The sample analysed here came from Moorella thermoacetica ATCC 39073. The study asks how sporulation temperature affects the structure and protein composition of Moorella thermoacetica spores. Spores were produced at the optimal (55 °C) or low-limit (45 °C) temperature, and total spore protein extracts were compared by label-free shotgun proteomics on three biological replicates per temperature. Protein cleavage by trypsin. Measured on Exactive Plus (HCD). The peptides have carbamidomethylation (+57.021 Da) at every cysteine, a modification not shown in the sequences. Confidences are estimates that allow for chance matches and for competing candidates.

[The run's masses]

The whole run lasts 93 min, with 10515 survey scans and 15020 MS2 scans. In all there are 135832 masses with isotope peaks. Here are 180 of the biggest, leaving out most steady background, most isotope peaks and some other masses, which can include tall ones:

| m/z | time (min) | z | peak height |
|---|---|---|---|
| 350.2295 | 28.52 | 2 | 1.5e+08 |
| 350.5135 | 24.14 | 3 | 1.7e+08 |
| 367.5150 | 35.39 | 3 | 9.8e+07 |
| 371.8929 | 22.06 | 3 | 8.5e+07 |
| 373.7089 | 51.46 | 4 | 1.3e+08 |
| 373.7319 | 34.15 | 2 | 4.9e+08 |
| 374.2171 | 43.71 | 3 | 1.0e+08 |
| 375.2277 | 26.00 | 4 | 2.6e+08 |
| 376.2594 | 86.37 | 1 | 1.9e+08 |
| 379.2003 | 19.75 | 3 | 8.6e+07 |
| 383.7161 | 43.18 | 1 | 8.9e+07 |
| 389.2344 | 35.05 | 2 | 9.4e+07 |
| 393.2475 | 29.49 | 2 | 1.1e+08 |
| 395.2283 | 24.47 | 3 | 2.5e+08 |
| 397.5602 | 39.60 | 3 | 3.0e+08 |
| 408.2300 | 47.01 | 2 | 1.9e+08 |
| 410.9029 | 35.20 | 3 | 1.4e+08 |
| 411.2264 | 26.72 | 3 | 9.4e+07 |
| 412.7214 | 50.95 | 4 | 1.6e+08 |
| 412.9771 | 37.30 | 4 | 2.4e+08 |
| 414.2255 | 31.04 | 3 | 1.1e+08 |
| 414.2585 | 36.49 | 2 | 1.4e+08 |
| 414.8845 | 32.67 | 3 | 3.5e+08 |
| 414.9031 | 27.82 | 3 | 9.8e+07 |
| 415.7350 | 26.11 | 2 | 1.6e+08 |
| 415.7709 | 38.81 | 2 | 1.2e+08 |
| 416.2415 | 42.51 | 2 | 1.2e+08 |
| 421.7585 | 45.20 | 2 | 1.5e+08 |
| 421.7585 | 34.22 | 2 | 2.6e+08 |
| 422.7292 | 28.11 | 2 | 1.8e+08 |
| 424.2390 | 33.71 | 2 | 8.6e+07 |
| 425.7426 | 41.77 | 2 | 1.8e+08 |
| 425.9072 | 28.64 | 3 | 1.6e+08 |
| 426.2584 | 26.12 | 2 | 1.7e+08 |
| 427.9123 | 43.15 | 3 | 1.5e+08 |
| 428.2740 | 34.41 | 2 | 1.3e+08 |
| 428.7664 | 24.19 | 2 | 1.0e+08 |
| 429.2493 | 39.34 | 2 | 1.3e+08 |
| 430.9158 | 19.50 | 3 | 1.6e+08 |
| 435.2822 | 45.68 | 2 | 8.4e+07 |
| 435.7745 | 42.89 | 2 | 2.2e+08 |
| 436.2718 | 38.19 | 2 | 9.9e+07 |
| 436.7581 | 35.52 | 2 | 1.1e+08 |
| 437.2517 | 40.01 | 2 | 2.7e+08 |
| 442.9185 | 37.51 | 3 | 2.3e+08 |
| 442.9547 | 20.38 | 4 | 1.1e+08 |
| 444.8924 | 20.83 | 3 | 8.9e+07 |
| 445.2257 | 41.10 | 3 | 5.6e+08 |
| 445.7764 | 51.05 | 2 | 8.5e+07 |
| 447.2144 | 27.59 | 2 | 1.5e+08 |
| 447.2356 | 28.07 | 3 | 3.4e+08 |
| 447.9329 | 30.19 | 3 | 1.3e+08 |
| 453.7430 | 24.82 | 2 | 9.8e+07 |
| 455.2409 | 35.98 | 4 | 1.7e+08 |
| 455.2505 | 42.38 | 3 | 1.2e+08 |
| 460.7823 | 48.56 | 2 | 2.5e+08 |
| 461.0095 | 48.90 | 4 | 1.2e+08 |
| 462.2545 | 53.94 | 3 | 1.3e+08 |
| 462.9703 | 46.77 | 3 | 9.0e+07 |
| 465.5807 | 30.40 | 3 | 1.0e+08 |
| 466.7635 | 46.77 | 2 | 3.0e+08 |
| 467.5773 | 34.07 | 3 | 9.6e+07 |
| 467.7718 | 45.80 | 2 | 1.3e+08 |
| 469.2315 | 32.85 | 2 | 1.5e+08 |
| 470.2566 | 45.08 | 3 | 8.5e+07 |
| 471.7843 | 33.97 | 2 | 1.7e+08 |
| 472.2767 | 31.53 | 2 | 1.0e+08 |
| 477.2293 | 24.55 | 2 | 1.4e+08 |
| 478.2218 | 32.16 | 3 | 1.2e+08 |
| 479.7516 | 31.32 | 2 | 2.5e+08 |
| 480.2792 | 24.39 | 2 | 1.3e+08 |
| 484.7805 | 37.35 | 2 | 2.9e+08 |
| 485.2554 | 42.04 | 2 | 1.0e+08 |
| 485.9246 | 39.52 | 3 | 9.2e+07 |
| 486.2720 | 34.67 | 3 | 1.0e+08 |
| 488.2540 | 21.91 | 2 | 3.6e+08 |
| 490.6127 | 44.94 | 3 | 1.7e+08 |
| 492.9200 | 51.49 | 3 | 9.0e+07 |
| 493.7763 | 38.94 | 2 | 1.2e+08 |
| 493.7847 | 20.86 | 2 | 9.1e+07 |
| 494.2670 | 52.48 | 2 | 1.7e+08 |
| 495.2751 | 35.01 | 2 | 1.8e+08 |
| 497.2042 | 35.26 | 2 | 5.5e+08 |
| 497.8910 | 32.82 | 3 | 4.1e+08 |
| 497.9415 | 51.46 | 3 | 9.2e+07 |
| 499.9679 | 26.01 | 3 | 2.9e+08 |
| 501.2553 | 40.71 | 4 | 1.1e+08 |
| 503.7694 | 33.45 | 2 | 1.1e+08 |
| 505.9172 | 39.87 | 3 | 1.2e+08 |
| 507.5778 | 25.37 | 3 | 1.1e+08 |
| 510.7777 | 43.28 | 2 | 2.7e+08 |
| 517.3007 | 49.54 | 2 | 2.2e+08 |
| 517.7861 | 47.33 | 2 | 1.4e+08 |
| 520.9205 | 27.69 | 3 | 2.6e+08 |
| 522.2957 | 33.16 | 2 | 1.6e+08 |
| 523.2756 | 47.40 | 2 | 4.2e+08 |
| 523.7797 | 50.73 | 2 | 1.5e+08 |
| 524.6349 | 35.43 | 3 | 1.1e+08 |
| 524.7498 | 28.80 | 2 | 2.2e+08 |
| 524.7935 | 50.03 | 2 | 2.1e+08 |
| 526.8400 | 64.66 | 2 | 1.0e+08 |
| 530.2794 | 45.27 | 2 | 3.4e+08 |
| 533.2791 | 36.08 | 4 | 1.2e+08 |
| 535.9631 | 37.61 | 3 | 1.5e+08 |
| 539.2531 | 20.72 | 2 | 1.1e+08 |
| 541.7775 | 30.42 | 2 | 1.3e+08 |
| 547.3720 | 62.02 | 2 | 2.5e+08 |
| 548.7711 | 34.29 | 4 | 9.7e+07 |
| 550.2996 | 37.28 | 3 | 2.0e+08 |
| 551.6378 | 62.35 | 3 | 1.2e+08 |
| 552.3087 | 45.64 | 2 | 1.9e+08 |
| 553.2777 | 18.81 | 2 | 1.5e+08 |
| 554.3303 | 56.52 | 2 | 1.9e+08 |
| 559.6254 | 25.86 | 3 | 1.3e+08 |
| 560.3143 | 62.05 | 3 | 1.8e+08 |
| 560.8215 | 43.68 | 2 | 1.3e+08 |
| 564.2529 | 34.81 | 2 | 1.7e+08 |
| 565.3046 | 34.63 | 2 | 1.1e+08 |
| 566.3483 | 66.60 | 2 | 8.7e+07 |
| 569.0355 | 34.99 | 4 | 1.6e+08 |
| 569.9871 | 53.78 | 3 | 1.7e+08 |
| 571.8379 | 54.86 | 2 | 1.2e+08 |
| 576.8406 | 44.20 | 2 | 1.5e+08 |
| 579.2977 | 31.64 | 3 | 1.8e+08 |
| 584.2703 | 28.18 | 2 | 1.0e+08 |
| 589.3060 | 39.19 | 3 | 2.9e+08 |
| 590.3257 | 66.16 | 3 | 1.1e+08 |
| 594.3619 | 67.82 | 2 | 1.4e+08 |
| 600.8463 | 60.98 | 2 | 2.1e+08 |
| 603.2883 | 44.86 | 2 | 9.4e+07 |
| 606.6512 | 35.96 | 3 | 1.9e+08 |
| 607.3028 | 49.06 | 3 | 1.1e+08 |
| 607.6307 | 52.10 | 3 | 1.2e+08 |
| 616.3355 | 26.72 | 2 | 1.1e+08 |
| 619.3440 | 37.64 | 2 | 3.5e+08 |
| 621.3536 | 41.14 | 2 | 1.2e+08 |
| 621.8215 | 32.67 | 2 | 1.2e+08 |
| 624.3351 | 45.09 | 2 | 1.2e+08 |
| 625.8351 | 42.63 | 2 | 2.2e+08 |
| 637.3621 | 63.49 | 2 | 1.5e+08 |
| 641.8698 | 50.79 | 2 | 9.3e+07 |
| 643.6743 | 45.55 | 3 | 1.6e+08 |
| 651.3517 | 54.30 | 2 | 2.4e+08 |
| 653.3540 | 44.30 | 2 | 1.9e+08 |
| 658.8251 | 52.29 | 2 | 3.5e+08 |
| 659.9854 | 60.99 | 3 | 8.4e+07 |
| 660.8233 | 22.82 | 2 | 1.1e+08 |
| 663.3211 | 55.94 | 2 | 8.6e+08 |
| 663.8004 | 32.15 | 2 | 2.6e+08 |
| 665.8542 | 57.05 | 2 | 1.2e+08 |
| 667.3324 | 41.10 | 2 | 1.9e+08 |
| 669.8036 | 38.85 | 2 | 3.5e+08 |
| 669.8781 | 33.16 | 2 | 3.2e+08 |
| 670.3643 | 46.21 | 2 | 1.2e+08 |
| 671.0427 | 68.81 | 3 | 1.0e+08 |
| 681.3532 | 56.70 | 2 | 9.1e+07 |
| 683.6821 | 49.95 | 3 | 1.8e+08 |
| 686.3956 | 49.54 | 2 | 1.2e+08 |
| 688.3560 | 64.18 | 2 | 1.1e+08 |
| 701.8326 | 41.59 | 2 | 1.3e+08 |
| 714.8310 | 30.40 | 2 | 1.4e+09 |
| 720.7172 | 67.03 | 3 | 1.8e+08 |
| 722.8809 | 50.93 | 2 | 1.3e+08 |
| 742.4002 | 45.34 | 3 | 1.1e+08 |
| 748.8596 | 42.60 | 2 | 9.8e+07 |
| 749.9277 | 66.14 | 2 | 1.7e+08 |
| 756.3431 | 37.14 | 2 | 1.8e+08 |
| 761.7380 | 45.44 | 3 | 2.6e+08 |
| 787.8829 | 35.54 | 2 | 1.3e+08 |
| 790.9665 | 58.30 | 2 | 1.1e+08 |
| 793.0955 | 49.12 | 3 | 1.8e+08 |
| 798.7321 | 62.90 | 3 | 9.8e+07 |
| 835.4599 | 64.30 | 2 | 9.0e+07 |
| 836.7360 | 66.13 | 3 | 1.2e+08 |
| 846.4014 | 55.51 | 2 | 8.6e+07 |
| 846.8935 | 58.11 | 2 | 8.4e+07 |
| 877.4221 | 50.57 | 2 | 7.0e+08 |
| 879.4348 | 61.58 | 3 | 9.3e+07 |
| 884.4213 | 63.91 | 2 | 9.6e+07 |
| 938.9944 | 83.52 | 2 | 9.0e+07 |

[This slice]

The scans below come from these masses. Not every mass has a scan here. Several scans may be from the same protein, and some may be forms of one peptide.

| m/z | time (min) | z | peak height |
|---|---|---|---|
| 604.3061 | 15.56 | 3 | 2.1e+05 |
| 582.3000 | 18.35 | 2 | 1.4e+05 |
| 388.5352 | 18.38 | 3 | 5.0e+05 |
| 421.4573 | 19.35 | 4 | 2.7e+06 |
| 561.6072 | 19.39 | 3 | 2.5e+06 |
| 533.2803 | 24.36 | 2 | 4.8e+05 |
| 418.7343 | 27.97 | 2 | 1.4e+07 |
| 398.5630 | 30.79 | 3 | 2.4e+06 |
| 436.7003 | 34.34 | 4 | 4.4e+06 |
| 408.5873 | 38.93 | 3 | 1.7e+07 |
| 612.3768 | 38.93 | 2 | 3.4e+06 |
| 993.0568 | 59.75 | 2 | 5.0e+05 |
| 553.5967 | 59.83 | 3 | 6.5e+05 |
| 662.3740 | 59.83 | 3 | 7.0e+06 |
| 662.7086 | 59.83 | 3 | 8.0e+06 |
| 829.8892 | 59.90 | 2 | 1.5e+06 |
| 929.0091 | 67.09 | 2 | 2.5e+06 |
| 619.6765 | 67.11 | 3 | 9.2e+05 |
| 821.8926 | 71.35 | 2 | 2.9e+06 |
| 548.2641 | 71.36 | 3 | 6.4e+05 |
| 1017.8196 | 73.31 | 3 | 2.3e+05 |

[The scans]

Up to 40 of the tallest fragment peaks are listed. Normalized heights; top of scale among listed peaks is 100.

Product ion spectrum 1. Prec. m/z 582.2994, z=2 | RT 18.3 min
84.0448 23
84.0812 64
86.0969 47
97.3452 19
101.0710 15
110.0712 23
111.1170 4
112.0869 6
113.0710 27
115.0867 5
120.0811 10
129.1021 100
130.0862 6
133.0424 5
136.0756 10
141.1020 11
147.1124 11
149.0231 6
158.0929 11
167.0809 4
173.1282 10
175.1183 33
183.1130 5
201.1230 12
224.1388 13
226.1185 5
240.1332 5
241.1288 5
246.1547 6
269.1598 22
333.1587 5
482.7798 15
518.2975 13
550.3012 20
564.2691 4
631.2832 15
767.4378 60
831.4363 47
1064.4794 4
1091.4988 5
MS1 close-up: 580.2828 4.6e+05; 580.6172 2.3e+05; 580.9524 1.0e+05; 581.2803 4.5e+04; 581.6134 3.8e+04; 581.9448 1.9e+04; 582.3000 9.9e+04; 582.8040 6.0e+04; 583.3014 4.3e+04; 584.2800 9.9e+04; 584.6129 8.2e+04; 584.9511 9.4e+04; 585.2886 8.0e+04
Best candidate: KGAVLPEM[Oxidation]M[Oxidation]R
Match confidence: possible, 60%
Protein: Dihydroxy-acid dehydratase (ilvD, Q2RG93), if the peptide is right
Peak assignments: {"84.0812": "immonium K-NH3", "86.0969": "immonium L/I", "175.1183": "y1", "84.0448": "immonium E-H2O", "550.3012": "precursor-CH4SO(2+)", "631.2832": "y5-CH4SO", "158.0929": "y1-NH3", "112.0869": "immonium R-NH3", "240.1332": "b3-NH3"}

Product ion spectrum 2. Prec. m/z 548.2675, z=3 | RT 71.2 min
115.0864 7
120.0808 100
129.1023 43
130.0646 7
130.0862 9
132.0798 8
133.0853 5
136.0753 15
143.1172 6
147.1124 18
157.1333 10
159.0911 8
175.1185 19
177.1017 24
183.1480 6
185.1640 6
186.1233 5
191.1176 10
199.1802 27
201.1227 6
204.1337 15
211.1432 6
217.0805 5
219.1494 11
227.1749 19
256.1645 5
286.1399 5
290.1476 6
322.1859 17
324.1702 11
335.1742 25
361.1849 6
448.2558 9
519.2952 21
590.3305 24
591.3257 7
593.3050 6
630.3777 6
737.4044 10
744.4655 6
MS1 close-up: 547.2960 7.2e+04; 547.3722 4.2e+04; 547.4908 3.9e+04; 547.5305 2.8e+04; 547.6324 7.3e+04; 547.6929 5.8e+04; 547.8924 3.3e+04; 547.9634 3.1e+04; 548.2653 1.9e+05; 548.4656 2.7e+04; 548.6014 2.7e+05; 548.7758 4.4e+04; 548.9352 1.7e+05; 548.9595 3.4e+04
Best candidate: VFNSEEEAFAAIMGK
Match confidence: probable, 90%
Protein: Dihydroxy-acid dehydratase (ilvD, Q2RG93)
Peak assignments: {"120.0808": "immonium F", "129.1023": "y1-H2O", "335.1742": "y3", "590.3305": "y6", "519.2952": "y5", "147.1124": "y1", "204.1337": "y2", "219.1494": "a2", "737.4044": "y7", "130.0862": "y1-NH3", "448.2558": "y4", "290.1476": "int(AFA)", "361.1849": "b3", "256.1645": "int(AAI)", "217.0805": "int(SE)", "186.1233": "y2-H2O"}

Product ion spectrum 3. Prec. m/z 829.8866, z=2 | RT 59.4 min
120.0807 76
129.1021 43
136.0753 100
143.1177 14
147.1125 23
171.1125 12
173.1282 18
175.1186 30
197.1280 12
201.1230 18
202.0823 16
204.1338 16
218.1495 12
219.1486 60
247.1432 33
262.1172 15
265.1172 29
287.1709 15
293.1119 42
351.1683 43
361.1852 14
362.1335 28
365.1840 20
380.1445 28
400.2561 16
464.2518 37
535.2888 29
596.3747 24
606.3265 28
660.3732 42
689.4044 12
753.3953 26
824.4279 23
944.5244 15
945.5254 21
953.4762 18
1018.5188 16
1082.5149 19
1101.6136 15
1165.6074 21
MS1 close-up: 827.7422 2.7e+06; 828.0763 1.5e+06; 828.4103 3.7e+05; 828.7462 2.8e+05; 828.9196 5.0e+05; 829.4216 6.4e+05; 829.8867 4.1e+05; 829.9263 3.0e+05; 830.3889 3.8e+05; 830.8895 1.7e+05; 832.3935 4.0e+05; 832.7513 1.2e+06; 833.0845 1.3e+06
Compared with scan 2, the neutral mass is about 15.98 Da heavier. Recurring here: scan 2's b3, y1 and y2. Shifted by that mass: scan 2's y7 to 753.3953.
Best candidate: VFNSEEEAFAAIM[Oxidation]GK
Match confidence: confident, 99%
Protein: Dihydroxy-acid dehydratase (ilvD, Q2RG93)
Peak assignments: {"120.0807": "immonium F", "219.1486": "a2", "129.1021": "y1-H2O", "351.1683": "y3", "464.2518": "y4", "247.1432": "b2", "535.2888": "y5", "606.3265": "y6", "753.3953": "y7", "824.4279": "y8", "147.1125": "y1", "1082.5149": "y10", "953.4762": "y9", "202.0823": "int(NS)", "400.2561": "y4-CH4SO", "204.1338": "y2", "1018.5188": "y10-CH4SO", "287.1709": "y3-CH4SO", "262.1172": "int(FN)", "361.1852": "b3"}

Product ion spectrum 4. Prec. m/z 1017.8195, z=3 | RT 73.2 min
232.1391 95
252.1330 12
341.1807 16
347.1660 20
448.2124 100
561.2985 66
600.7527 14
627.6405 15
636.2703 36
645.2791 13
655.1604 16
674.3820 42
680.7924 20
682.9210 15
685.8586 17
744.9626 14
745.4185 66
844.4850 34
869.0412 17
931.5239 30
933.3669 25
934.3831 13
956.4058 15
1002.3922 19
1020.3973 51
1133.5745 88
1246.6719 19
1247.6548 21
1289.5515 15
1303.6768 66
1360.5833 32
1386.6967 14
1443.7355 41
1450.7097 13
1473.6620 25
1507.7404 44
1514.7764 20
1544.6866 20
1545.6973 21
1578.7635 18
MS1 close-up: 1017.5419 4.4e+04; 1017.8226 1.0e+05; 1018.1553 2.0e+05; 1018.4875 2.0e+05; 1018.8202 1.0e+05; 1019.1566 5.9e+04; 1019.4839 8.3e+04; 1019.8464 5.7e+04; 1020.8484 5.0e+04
Best candidate: GGPGMQEM[Dioxidation]LSPTAALAGM[Oxidation]GLDSSVALITDGR
Match confidence: possible, 50%
Other contenders: GGPGM[Dioxidation]QEMLSPTAALAGM[Oxidation]GLDSSVALITDGR, unlikely, 30%
The fragments leave the site open.
Protein: Dihydroxy-acid dehydratase (ilvD, Q2RG93)
Peak assignments (best match): {"448.2124": "y4", "232.1391": "y2", "1133.5745": "y11", "561.2985": "y5", "745.4185": "y7", "1303.6768": "y13", "1020.3973": "b10", "1507.7404": "y15", "674.3820": "y6", "1443.7355": "y15-CH4SO", "844.4850": "y8", "1360.5833": "b14", "931.5239": "y9", "933.3669": "b9", "1473.6620": "b15", "1545.6973": "b16 isotope", "1514.7764": "y16-CH4SO", "347.1660": "y3", "1544.6866": "b16", "1002.3922": "b10-H2O", "1246.6719": "y12", "1578.7635": "y16", "341.1807": "int(PTAA)", "1289.5515": "b13", "1450.7097": "y14"}

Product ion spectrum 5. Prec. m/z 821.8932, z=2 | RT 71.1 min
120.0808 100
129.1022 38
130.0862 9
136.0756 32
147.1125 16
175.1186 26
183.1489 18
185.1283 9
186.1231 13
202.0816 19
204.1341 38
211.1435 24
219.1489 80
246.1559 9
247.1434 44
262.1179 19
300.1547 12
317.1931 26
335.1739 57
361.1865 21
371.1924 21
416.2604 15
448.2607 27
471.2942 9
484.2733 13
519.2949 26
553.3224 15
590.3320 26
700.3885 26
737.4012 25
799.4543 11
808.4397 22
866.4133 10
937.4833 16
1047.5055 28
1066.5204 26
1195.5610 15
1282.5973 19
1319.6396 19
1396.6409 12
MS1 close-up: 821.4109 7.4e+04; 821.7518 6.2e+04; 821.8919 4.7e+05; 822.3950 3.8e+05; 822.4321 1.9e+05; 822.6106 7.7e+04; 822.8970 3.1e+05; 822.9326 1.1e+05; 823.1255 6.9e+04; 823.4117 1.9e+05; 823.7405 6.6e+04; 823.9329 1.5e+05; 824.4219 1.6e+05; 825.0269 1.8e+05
The same neutral mass as scan 2, in a different charge state and at about the same time. The peaks in common include scan 2's b3, y1, y2, y3, y4, y5, y6 and y7.
Best candidate: VFNSEEEAFAAIMGK
Match confidence: confident, 99%
Protein: Dihydroxy-acid dehydratase (ilvD, Q2RG93)
Peak assignments: {"120.0808": "immonium F", "219.1489": "a2", "335.1739": "y3", "247.1434": "b2", "129.1022": "y1-H2O", "204.1341": "y2", "448.2607": "y4", "519.2949": "y5", "590.3320": "y6", "1066.5204": "y10", "737.4012": "y7", "808.4397": "y8", "361.1865": "b3", "262.1179": "int(FN)", "1282.5973": "y12", "202.0816": "int(NS)", "937.4833": "y9", "147.1125": "y1", "1195.5610": "y11", "186.1231": "y2-H2O", "1396.6409": "y13", "130.0862": "y1-NH3", "185.1283": "int(AI)"}

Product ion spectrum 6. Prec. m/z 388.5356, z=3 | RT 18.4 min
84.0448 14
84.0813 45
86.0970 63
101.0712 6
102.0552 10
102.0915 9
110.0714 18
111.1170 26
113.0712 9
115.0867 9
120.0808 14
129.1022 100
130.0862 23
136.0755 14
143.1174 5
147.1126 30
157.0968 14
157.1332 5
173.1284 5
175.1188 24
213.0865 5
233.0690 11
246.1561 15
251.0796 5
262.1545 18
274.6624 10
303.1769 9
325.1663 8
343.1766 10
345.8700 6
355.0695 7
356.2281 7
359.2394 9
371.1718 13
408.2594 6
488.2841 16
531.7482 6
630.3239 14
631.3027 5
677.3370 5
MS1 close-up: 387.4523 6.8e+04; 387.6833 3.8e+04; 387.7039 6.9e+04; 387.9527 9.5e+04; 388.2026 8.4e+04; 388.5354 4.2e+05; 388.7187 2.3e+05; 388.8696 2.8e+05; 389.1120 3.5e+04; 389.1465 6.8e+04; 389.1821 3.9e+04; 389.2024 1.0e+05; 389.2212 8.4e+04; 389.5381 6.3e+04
Best candidate: KGAVLPEM[Oxidation]M[Oxidation]R
Match confidence: possible, 60%
Protein: Dihydroxy-acid dehydratase (ilvD, Q2RG93), if the peptide is right
Peak assignments: {"86.0970": "immonium L/I", "84.0813": "immonium K-NH3", "175.1188": "y1", "84.0448": "immonium E-H2O", "120.0808": "b3-H2O(2+)", "102.0552": "immonium E", "356.2281": "b4"}

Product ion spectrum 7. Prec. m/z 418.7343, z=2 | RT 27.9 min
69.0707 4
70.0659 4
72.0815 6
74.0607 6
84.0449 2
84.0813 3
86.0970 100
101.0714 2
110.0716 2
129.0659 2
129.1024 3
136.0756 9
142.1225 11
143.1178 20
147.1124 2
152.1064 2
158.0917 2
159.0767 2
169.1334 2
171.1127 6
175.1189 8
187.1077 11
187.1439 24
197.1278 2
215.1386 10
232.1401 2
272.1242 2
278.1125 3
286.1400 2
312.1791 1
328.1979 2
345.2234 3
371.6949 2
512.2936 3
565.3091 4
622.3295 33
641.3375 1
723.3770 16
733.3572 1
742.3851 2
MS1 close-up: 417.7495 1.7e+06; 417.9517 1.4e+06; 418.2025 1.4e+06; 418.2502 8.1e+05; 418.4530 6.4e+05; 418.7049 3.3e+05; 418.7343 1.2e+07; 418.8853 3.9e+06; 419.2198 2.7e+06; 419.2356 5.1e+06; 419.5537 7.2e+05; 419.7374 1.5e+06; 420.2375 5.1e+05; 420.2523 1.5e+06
Best candidate: ITGGYLGR
Match confidence: confident, 99%
Protein: Dihydroxy-acid dehydratase (ilvD, Q2RG93)
Peak assignments: {"86.0970": "immonium L/I", "622.3295": "y6", "187.1439": "a2", "143.1178": "int(LG-CO)", "723.3770": "y7", "215.1386": "b2", "136.0756": "immonium Y", "175.1189": "y1", "74.0607": "immonium T", "171.1127": "int(LG)", "565.3091": "y5", "345.2234": "y3", "278.1125": "int(GGY)", "232.1401": "y2", "159.0767": "int(TG)", "328.1979": "y3-NH3", "158.0917": "y1-NH3", "197.1278": "b2-H2O"}

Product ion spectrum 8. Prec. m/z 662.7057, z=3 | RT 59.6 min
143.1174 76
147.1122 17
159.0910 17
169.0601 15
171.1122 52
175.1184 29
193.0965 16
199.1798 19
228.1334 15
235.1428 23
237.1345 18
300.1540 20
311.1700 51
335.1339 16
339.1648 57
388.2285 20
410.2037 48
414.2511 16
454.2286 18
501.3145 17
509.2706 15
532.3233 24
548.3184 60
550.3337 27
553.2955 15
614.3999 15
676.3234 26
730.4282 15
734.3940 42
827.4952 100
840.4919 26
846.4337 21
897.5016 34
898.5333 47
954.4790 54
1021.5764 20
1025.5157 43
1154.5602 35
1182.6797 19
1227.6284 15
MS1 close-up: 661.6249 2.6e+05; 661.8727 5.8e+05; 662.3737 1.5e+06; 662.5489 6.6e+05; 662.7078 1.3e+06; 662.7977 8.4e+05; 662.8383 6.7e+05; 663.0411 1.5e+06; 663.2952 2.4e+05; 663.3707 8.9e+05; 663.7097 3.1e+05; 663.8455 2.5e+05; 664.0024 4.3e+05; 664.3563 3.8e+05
Best candidate: EGGLAVLYGNLAPEGAVVKK at M+1
Match confidence: possible, 60%
Protein: Dihydroxy-acid dehydratase (ilvD, Q2RG93), if the peptide is right
Peak assignments: {"827.4952": "y8", "339.1648": "b4-H2O", "410.2037": "b5-H2O", "898.5333": "y9", "1182.6797": "y12", "454.2286": "int(PEGAV)", "147.1122": "y1", "414.2511": "y8(2+)", "335.1339": "int(YGN)", "169.0601": "b2-H2O", "228.1334": "int(GGL)", "553.2955": "int(PEGAVV)", "509.2706": "b6-H2O"}

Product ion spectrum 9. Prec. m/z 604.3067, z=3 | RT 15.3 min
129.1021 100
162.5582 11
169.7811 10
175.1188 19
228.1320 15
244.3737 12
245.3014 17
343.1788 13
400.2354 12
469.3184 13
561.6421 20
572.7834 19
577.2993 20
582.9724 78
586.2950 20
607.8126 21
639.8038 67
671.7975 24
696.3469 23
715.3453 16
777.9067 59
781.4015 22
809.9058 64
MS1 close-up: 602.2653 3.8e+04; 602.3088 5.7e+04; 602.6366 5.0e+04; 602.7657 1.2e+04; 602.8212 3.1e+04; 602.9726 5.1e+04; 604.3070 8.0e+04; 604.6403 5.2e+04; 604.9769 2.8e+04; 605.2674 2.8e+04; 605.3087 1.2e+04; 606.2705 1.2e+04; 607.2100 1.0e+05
Best candidate: KGAVLPEM[Oxidation]M[Oxidation]RHEGPAR
Match confidence: possible, 60%
Protein: Dihydroxy-acid dehydratase (ilvD, Q2RG93), if the peptide is right
Peak assignments: {"582.9724": "precursor-CH4SO(3+)", "639.8038": "y11-CH4SO(2+)", "809.9058": "b15-H2O(2+)", "671.7975": "y11(2+)", "175.1188": "y1", "469.3184": "b5", "400.2354": "y4"}

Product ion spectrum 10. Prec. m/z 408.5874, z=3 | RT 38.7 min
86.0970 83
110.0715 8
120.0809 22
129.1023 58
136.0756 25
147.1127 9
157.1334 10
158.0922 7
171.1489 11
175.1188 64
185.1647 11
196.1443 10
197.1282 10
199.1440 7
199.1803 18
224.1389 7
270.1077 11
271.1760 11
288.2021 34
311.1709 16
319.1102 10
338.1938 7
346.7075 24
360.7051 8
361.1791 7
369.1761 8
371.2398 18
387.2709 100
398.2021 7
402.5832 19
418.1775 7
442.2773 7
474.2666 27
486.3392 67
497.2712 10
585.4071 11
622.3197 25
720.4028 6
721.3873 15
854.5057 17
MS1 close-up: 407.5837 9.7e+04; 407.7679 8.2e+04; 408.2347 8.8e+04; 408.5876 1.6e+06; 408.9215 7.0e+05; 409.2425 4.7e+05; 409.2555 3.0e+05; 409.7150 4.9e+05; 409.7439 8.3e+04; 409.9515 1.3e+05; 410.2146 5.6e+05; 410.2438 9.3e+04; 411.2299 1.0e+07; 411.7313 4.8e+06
Best candidate: QIKPGDVVVIR
Match confidence: confident, 99%
Protein: Dihydroxy-acid dehydratase (ilvD, Q2RG93)
Peak assignments: {"387.2709": "y3", "86.0970": "immonium L/I", "486.3392": "y4", "175.1188": "y1", "288.2021": "y2", "622.3197": "b6-NH3", "402.5832": "precursor-H2O(3+)", "854.5057": "y8", "311.1709": "b6-H2O(2+)", "721.3873": "b7-NH3", "171.1489": "int(VV-CO)", "271.1760": "y2-NH3", "585.4071": "y5", "270.1077": "int(PGD)", "360.7051": "b7-H2O(2+)", "369.1761": "int(PGDV)", "224.1389": "b2-H2O", "158.0922": "y1-NH3", "398.2021": "int(KPGD)", "199.1440": "int(VV)", "720.4028": "b7-H2O"}

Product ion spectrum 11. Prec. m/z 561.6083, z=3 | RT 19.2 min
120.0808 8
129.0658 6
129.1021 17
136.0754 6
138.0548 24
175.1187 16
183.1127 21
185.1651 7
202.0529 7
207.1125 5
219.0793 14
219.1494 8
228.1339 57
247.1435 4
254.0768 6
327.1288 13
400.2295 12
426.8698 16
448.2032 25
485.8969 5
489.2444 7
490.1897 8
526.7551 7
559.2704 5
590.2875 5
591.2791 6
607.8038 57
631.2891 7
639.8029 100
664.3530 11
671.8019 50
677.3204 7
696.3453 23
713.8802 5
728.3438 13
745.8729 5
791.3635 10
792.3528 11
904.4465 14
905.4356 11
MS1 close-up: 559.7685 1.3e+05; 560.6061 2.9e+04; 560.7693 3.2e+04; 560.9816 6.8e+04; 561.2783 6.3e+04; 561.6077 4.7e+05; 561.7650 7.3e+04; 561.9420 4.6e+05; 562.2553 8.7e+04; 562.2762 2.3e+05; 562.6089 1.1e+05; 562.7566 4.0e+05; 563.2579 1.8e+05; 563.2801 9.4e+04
Best candidate: GAVLPEM[Oxidation]M[Oxidation]RHEGPAR
Match confidence: probable, 90%
Protein: Dihydroxy-acid dehydratase (ilvD, Q2RG93)
Peak assignments: {"639.8029": "y11-CH4SO(2+)", "228.1339": "b3", "671.8019": "y11(2+)", "696.3453": "y12-CH4SO(2+)", "175.1187": "y1", "728.3438": "y12(2+)", "400.2295": "y4", "129.0658": "b2", "485.8969": "y12(3+)"}
Probable co-eluting peptide: AM[Oxidation]INSTNAER/2 at m/z 561.76, with b2 219.0793, y4 489.2444, y5 590.2875, y6 677.3204, y7 791.3635, y8 904.4465

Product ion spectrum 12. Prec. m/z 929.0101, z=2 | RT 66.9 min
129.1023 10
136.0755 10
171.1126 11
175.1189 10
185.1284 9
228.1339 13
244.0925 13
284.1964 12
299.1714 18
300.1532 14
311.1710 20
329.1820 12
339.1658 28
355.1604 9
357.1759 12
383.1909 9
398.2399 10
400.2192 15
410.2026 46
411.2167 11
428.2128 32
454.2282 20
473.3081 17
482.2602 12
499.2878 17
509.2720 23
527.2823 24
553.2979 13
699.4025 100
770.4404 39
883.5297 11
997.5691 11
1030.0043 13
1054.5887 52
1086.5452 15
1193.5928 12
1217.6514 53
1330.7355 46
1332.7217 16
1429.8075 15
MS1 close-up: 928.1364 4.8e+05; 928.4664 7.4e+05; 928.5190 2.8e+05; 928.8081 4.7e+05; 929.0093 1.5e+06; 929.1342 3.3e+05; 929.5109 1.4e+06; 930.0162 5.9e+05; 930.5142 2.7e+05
Best candidate: EGGLAVLYGNLAPEGAVVK
Match confidence: confident, 99%
Protein: Dihydroxy-acid dehydratase (ilvD, Q2RG93)
Peak assignments: {"699.4025": "y7", "1217.6514": "y12", "1054.5887": "y11", "410.2026": "b5-H2O", "1330.7355": "y13", "770.4404": "y8", "428.2128": "b5", "339.1658": "b4-H2O", "527.2823": "b6", "509.2720": "b6-H2O", "454.2282": "int(PEGAV)", "299.1714": "int(NLA)", "473.3081": "y5", "499.2878": "y10(2+)", "1429.8075": "y14", "400.2192": "a5", "553.2979": "int(PEGAVV)", "244.0925": "b3", "228.1339": "int(NL)", "329.1820": "a4", "284.1964": "int(LAV)", "357.1759": "b4", "883.5297": "y9", "997.5691": "y10", "171.1126": "int(GL)", "129.1023": "y1-H2O", "136.0755": "immonium Y", "355.1604": "int(APEG)", "185.1284": "int(LA)"}

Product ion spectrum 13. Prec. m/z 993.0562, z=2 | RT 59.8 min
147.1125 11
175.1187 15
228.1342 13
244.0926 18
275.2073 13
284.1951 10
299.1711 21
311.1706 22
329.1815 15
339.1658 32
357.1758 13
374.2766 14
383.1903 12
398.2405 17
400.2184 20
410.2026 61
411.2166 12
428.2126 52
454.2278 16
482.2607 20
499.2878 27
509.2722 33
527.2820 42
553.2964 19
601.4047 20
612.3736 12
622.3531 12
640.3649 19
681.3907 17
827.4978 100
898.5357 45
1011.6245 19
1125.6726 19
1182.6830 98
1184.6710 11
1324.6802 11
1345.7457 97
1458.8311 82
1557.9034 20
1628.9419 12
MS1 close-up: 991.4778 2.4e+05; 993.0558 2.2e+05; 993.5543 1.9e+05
Against scan 12, this peptide measures about 128.09 Da heavier. The peaks in common include scan 12's b3, b4, b5 and b6. Moved by the same mass: that scan's y5 to 601.4047 (y6 here), y7 to 827.4978 (y8 here), y8 to 898.5357 (y9 here), y9 to 1011.6245 (y10 here), y10 to 1125.6726 (y11 here).
Best candidate: EGGLAVLYGNLAPEGAVVKK
Match confidence: confident, 99%
Protein: Dihydroxy-acid dehydratase (ilvD, Q2RG93)
Peak assignments: {"827.4978": "y8", "1182.6830": "y12", "1345.7457": "y13", "1458.8311": "y14", "410.2026": "b5-H2O", "428.2126": "b5", "898.5357": "y9", "527.2820": "b6", "509.2722": "b6-H2O", "339.1658": "b4-H2O", "499.2878": "a6", "299.1711": "int(NLA)", "601.4047": "y6", "400.2184": "a5", "1557.9034": "y15", "1011.6245": "y10", "553.2964": "int(PEGAVV)", "1125.6726": "y11", "640.3649": "b7", "244.0926": "b3", "454.2278": "int(PEGAV)", "329.1815": "a4", "374.2766": "y3", "228.1342": "int(NL)", "357.1758": "b4", "275.2073": "y2", "622.3531": "b7-H2O", "612.3736": "a7", "1628.9419": "y16", "147.1125": "y1", "284.1951": "int(LAV)"}

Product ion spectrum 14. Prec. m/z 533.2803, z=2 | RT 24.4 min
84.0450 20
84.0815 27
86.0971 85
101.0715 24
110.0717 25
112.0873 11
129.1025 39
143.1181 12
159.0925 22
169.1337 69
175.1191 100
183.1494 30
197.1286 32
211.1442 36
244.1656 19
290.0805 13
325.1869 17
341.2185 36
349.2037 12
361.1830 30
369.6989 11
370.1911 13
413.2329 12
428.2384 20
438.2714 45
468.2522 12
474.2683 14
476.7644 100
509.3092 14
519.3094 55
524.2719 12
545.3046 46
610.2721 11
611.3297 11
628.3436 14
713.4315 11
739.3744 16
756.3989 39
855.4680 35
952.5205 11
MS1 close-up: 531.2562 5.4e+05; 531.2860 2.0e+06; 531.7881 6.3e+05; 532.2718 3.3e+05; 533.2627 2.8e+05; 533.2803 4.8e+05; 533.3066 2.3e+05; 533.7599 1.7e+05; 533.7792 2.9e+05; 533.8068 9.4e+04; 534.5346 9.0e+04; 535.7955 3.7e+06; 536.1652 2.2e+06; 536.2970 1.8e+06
Best candidate: QNWQAPPPK
Match confidence: probable, 90%
Protein: Dihydroxy-acid dehydratase (ilvD, Q2RG93)
Peak assignments: {"438.2714": "y4", "129.1025": "y1-H2O", "341.2185": "y3", "84.0815": "immonium K-NH3", "101.0715": "a1", "159.0925": "immonium W", "84.0450": "immonium Q-NH3", "244.1656": "y2", "509.3092": "y5", "524.2719": "precursor-H2O(2+)", "610.2721": "b5-H2O"}

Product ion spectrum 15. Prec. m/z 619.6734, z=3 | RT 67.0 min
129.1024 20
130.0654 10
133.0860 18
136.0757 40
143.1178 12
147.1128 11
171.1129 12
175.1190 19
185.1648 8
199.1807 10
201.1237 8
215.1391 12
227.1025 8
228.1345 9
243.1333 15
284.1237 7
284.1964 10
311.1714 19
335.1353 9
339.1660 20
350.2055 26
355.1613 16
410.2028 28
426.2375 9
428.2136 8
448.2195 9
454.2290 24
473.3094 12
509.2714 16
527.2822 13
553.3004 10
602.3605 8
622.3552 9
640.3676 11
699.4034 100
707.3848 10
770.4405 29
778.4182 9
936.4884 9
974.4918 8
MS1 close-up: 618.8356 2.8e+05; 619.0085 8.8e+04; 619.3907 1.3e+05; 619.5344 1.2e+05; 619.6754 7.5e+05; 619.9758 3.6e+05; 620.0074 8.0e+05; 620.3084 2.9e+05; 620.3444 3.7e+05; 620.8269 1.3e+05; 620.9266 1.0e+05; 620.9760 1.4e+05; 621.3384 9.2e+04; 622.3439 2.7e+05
Same neutral mass as scan 12, in a different charge state and at about the same time. Shared peaks include that scan's b5, b6, y5, y7 and y8.
Best candidate: EGGLAVLYGNLAPEGAVVK
Match confidence: confident, 99%
Protein: Dihydroxy-acid dehydratase (ilvD, Q2RG93)
Peak assignments: {"699.4034": "y7", "136.0757": "immonium Y", "770.4405": "y8", "410.2028": "b5-H2O", "350.2055": "y7(2+)", "454.2290": "int(PEGAV)", "339.1660": "b4-H2O", "129.1024": "y1-H2O", "355.1613": "int(APEG)", "509.2714": "b6-H2O", "527.2822": "b6", "171.1129": "int(GL)", "473.3094": "y5", "143.1178": "int(GL-CO)", "147.1128": "y1", "640.3676": "b7", "553.3004": "int(PEGAVV)", "284.1964": "int(LAV)", "448.2195": "int(LYGN)", "335.1353": "int(YGN)", "622.3552": "b7-H2O", "228.1345": "int(NL)", "428.2136": "b5", "974.4918": "b10", "227.1025": "int(PE)", "284.1237": "int(PEG)"}

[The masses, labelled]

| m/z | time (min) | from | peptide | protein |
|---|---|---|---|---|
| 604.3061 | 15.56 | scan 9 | KGAVLPEM[Oxidation]M[Oxidation]RHEGPAR (uncertain) | ilvD, if the peptide is right |
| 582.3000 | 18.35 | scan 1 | KGAVLPEM[Oxidation]M[Oxidation]R (uncertain) | ilvD, if the peptide is right |
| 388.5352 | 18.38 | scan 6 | KGAVLPEM[Oxidation]M[Oxidation]R (uncertain) | ilvD, if the peptide is right |
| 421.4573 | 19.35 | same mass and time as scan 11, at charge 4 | GAVLPEM[Oxidation]M[Oxidation]RHEGPAR | ilvD |
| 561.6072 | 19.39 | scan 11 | GAVLPEM[Oxidation]M[Oxidation]RHEGPAR | ilvD |
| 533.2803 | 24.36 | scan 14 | QNWQAPPPK | ilvD |
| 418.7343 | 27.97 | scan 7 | ITGGYLGR | ilvD |
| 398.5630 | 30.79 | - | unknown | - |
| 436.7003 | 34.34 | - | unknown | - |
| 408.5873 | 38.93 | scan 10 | QIKPGDVVVIR | ilvD |
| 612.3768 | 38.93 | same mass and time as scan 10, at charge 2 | QIKPGDVVVIR | ilvD |
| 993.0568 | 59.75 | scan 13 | EGGLAVLYGNLAPEGAVVKK | ilvD |
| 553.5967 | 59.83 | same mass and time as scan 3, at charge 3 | VFNSEEEAFAAIM[Oxidation]GK | ilvD |
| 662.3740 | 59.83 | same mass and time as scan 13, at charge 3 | EGGLAVLYGNLAPEGAVVKK | ilvD |
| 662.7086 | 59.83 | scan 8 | EGGLAVLYGNLAPEGAVVKK at M+1 (uncertain) | ilvD, if the peptide is right |
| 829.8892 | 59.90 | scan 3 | VFNSEEEAFAAIM[Oxidation]GK | ilvD |
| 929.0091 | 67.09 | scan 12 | EGGLAVLYGNLAPEGAVVK | ilvD |
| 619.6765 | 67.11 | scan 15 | EGGLAVLYGNLAPEGAVVK | ilvD |
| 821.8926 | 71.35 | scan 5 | VFNSEEEAFAAIMGK | ilvD |
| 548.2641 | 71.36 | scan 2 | VFNSEEEAFAAIMGK | ilvD |
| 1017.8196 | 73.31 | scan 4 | GGPGMQEM[Dioxidation]LSPTAALAGM[Oxidation]GLDSSVALITDGR (site uncertain) | ilvD |

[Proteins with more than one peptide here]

- Scans 2, 3, 4, 5, 7, 10, 11, 12, 13, 14 and 15: 8 peptides of Dihydroxy-acid dehydratase (ilvD, Q2RG93). These scans cover residues 370-430, 436-466 and 521-537 of its 552 residues. Scans 1, 6, 8 and 9 may belong here too.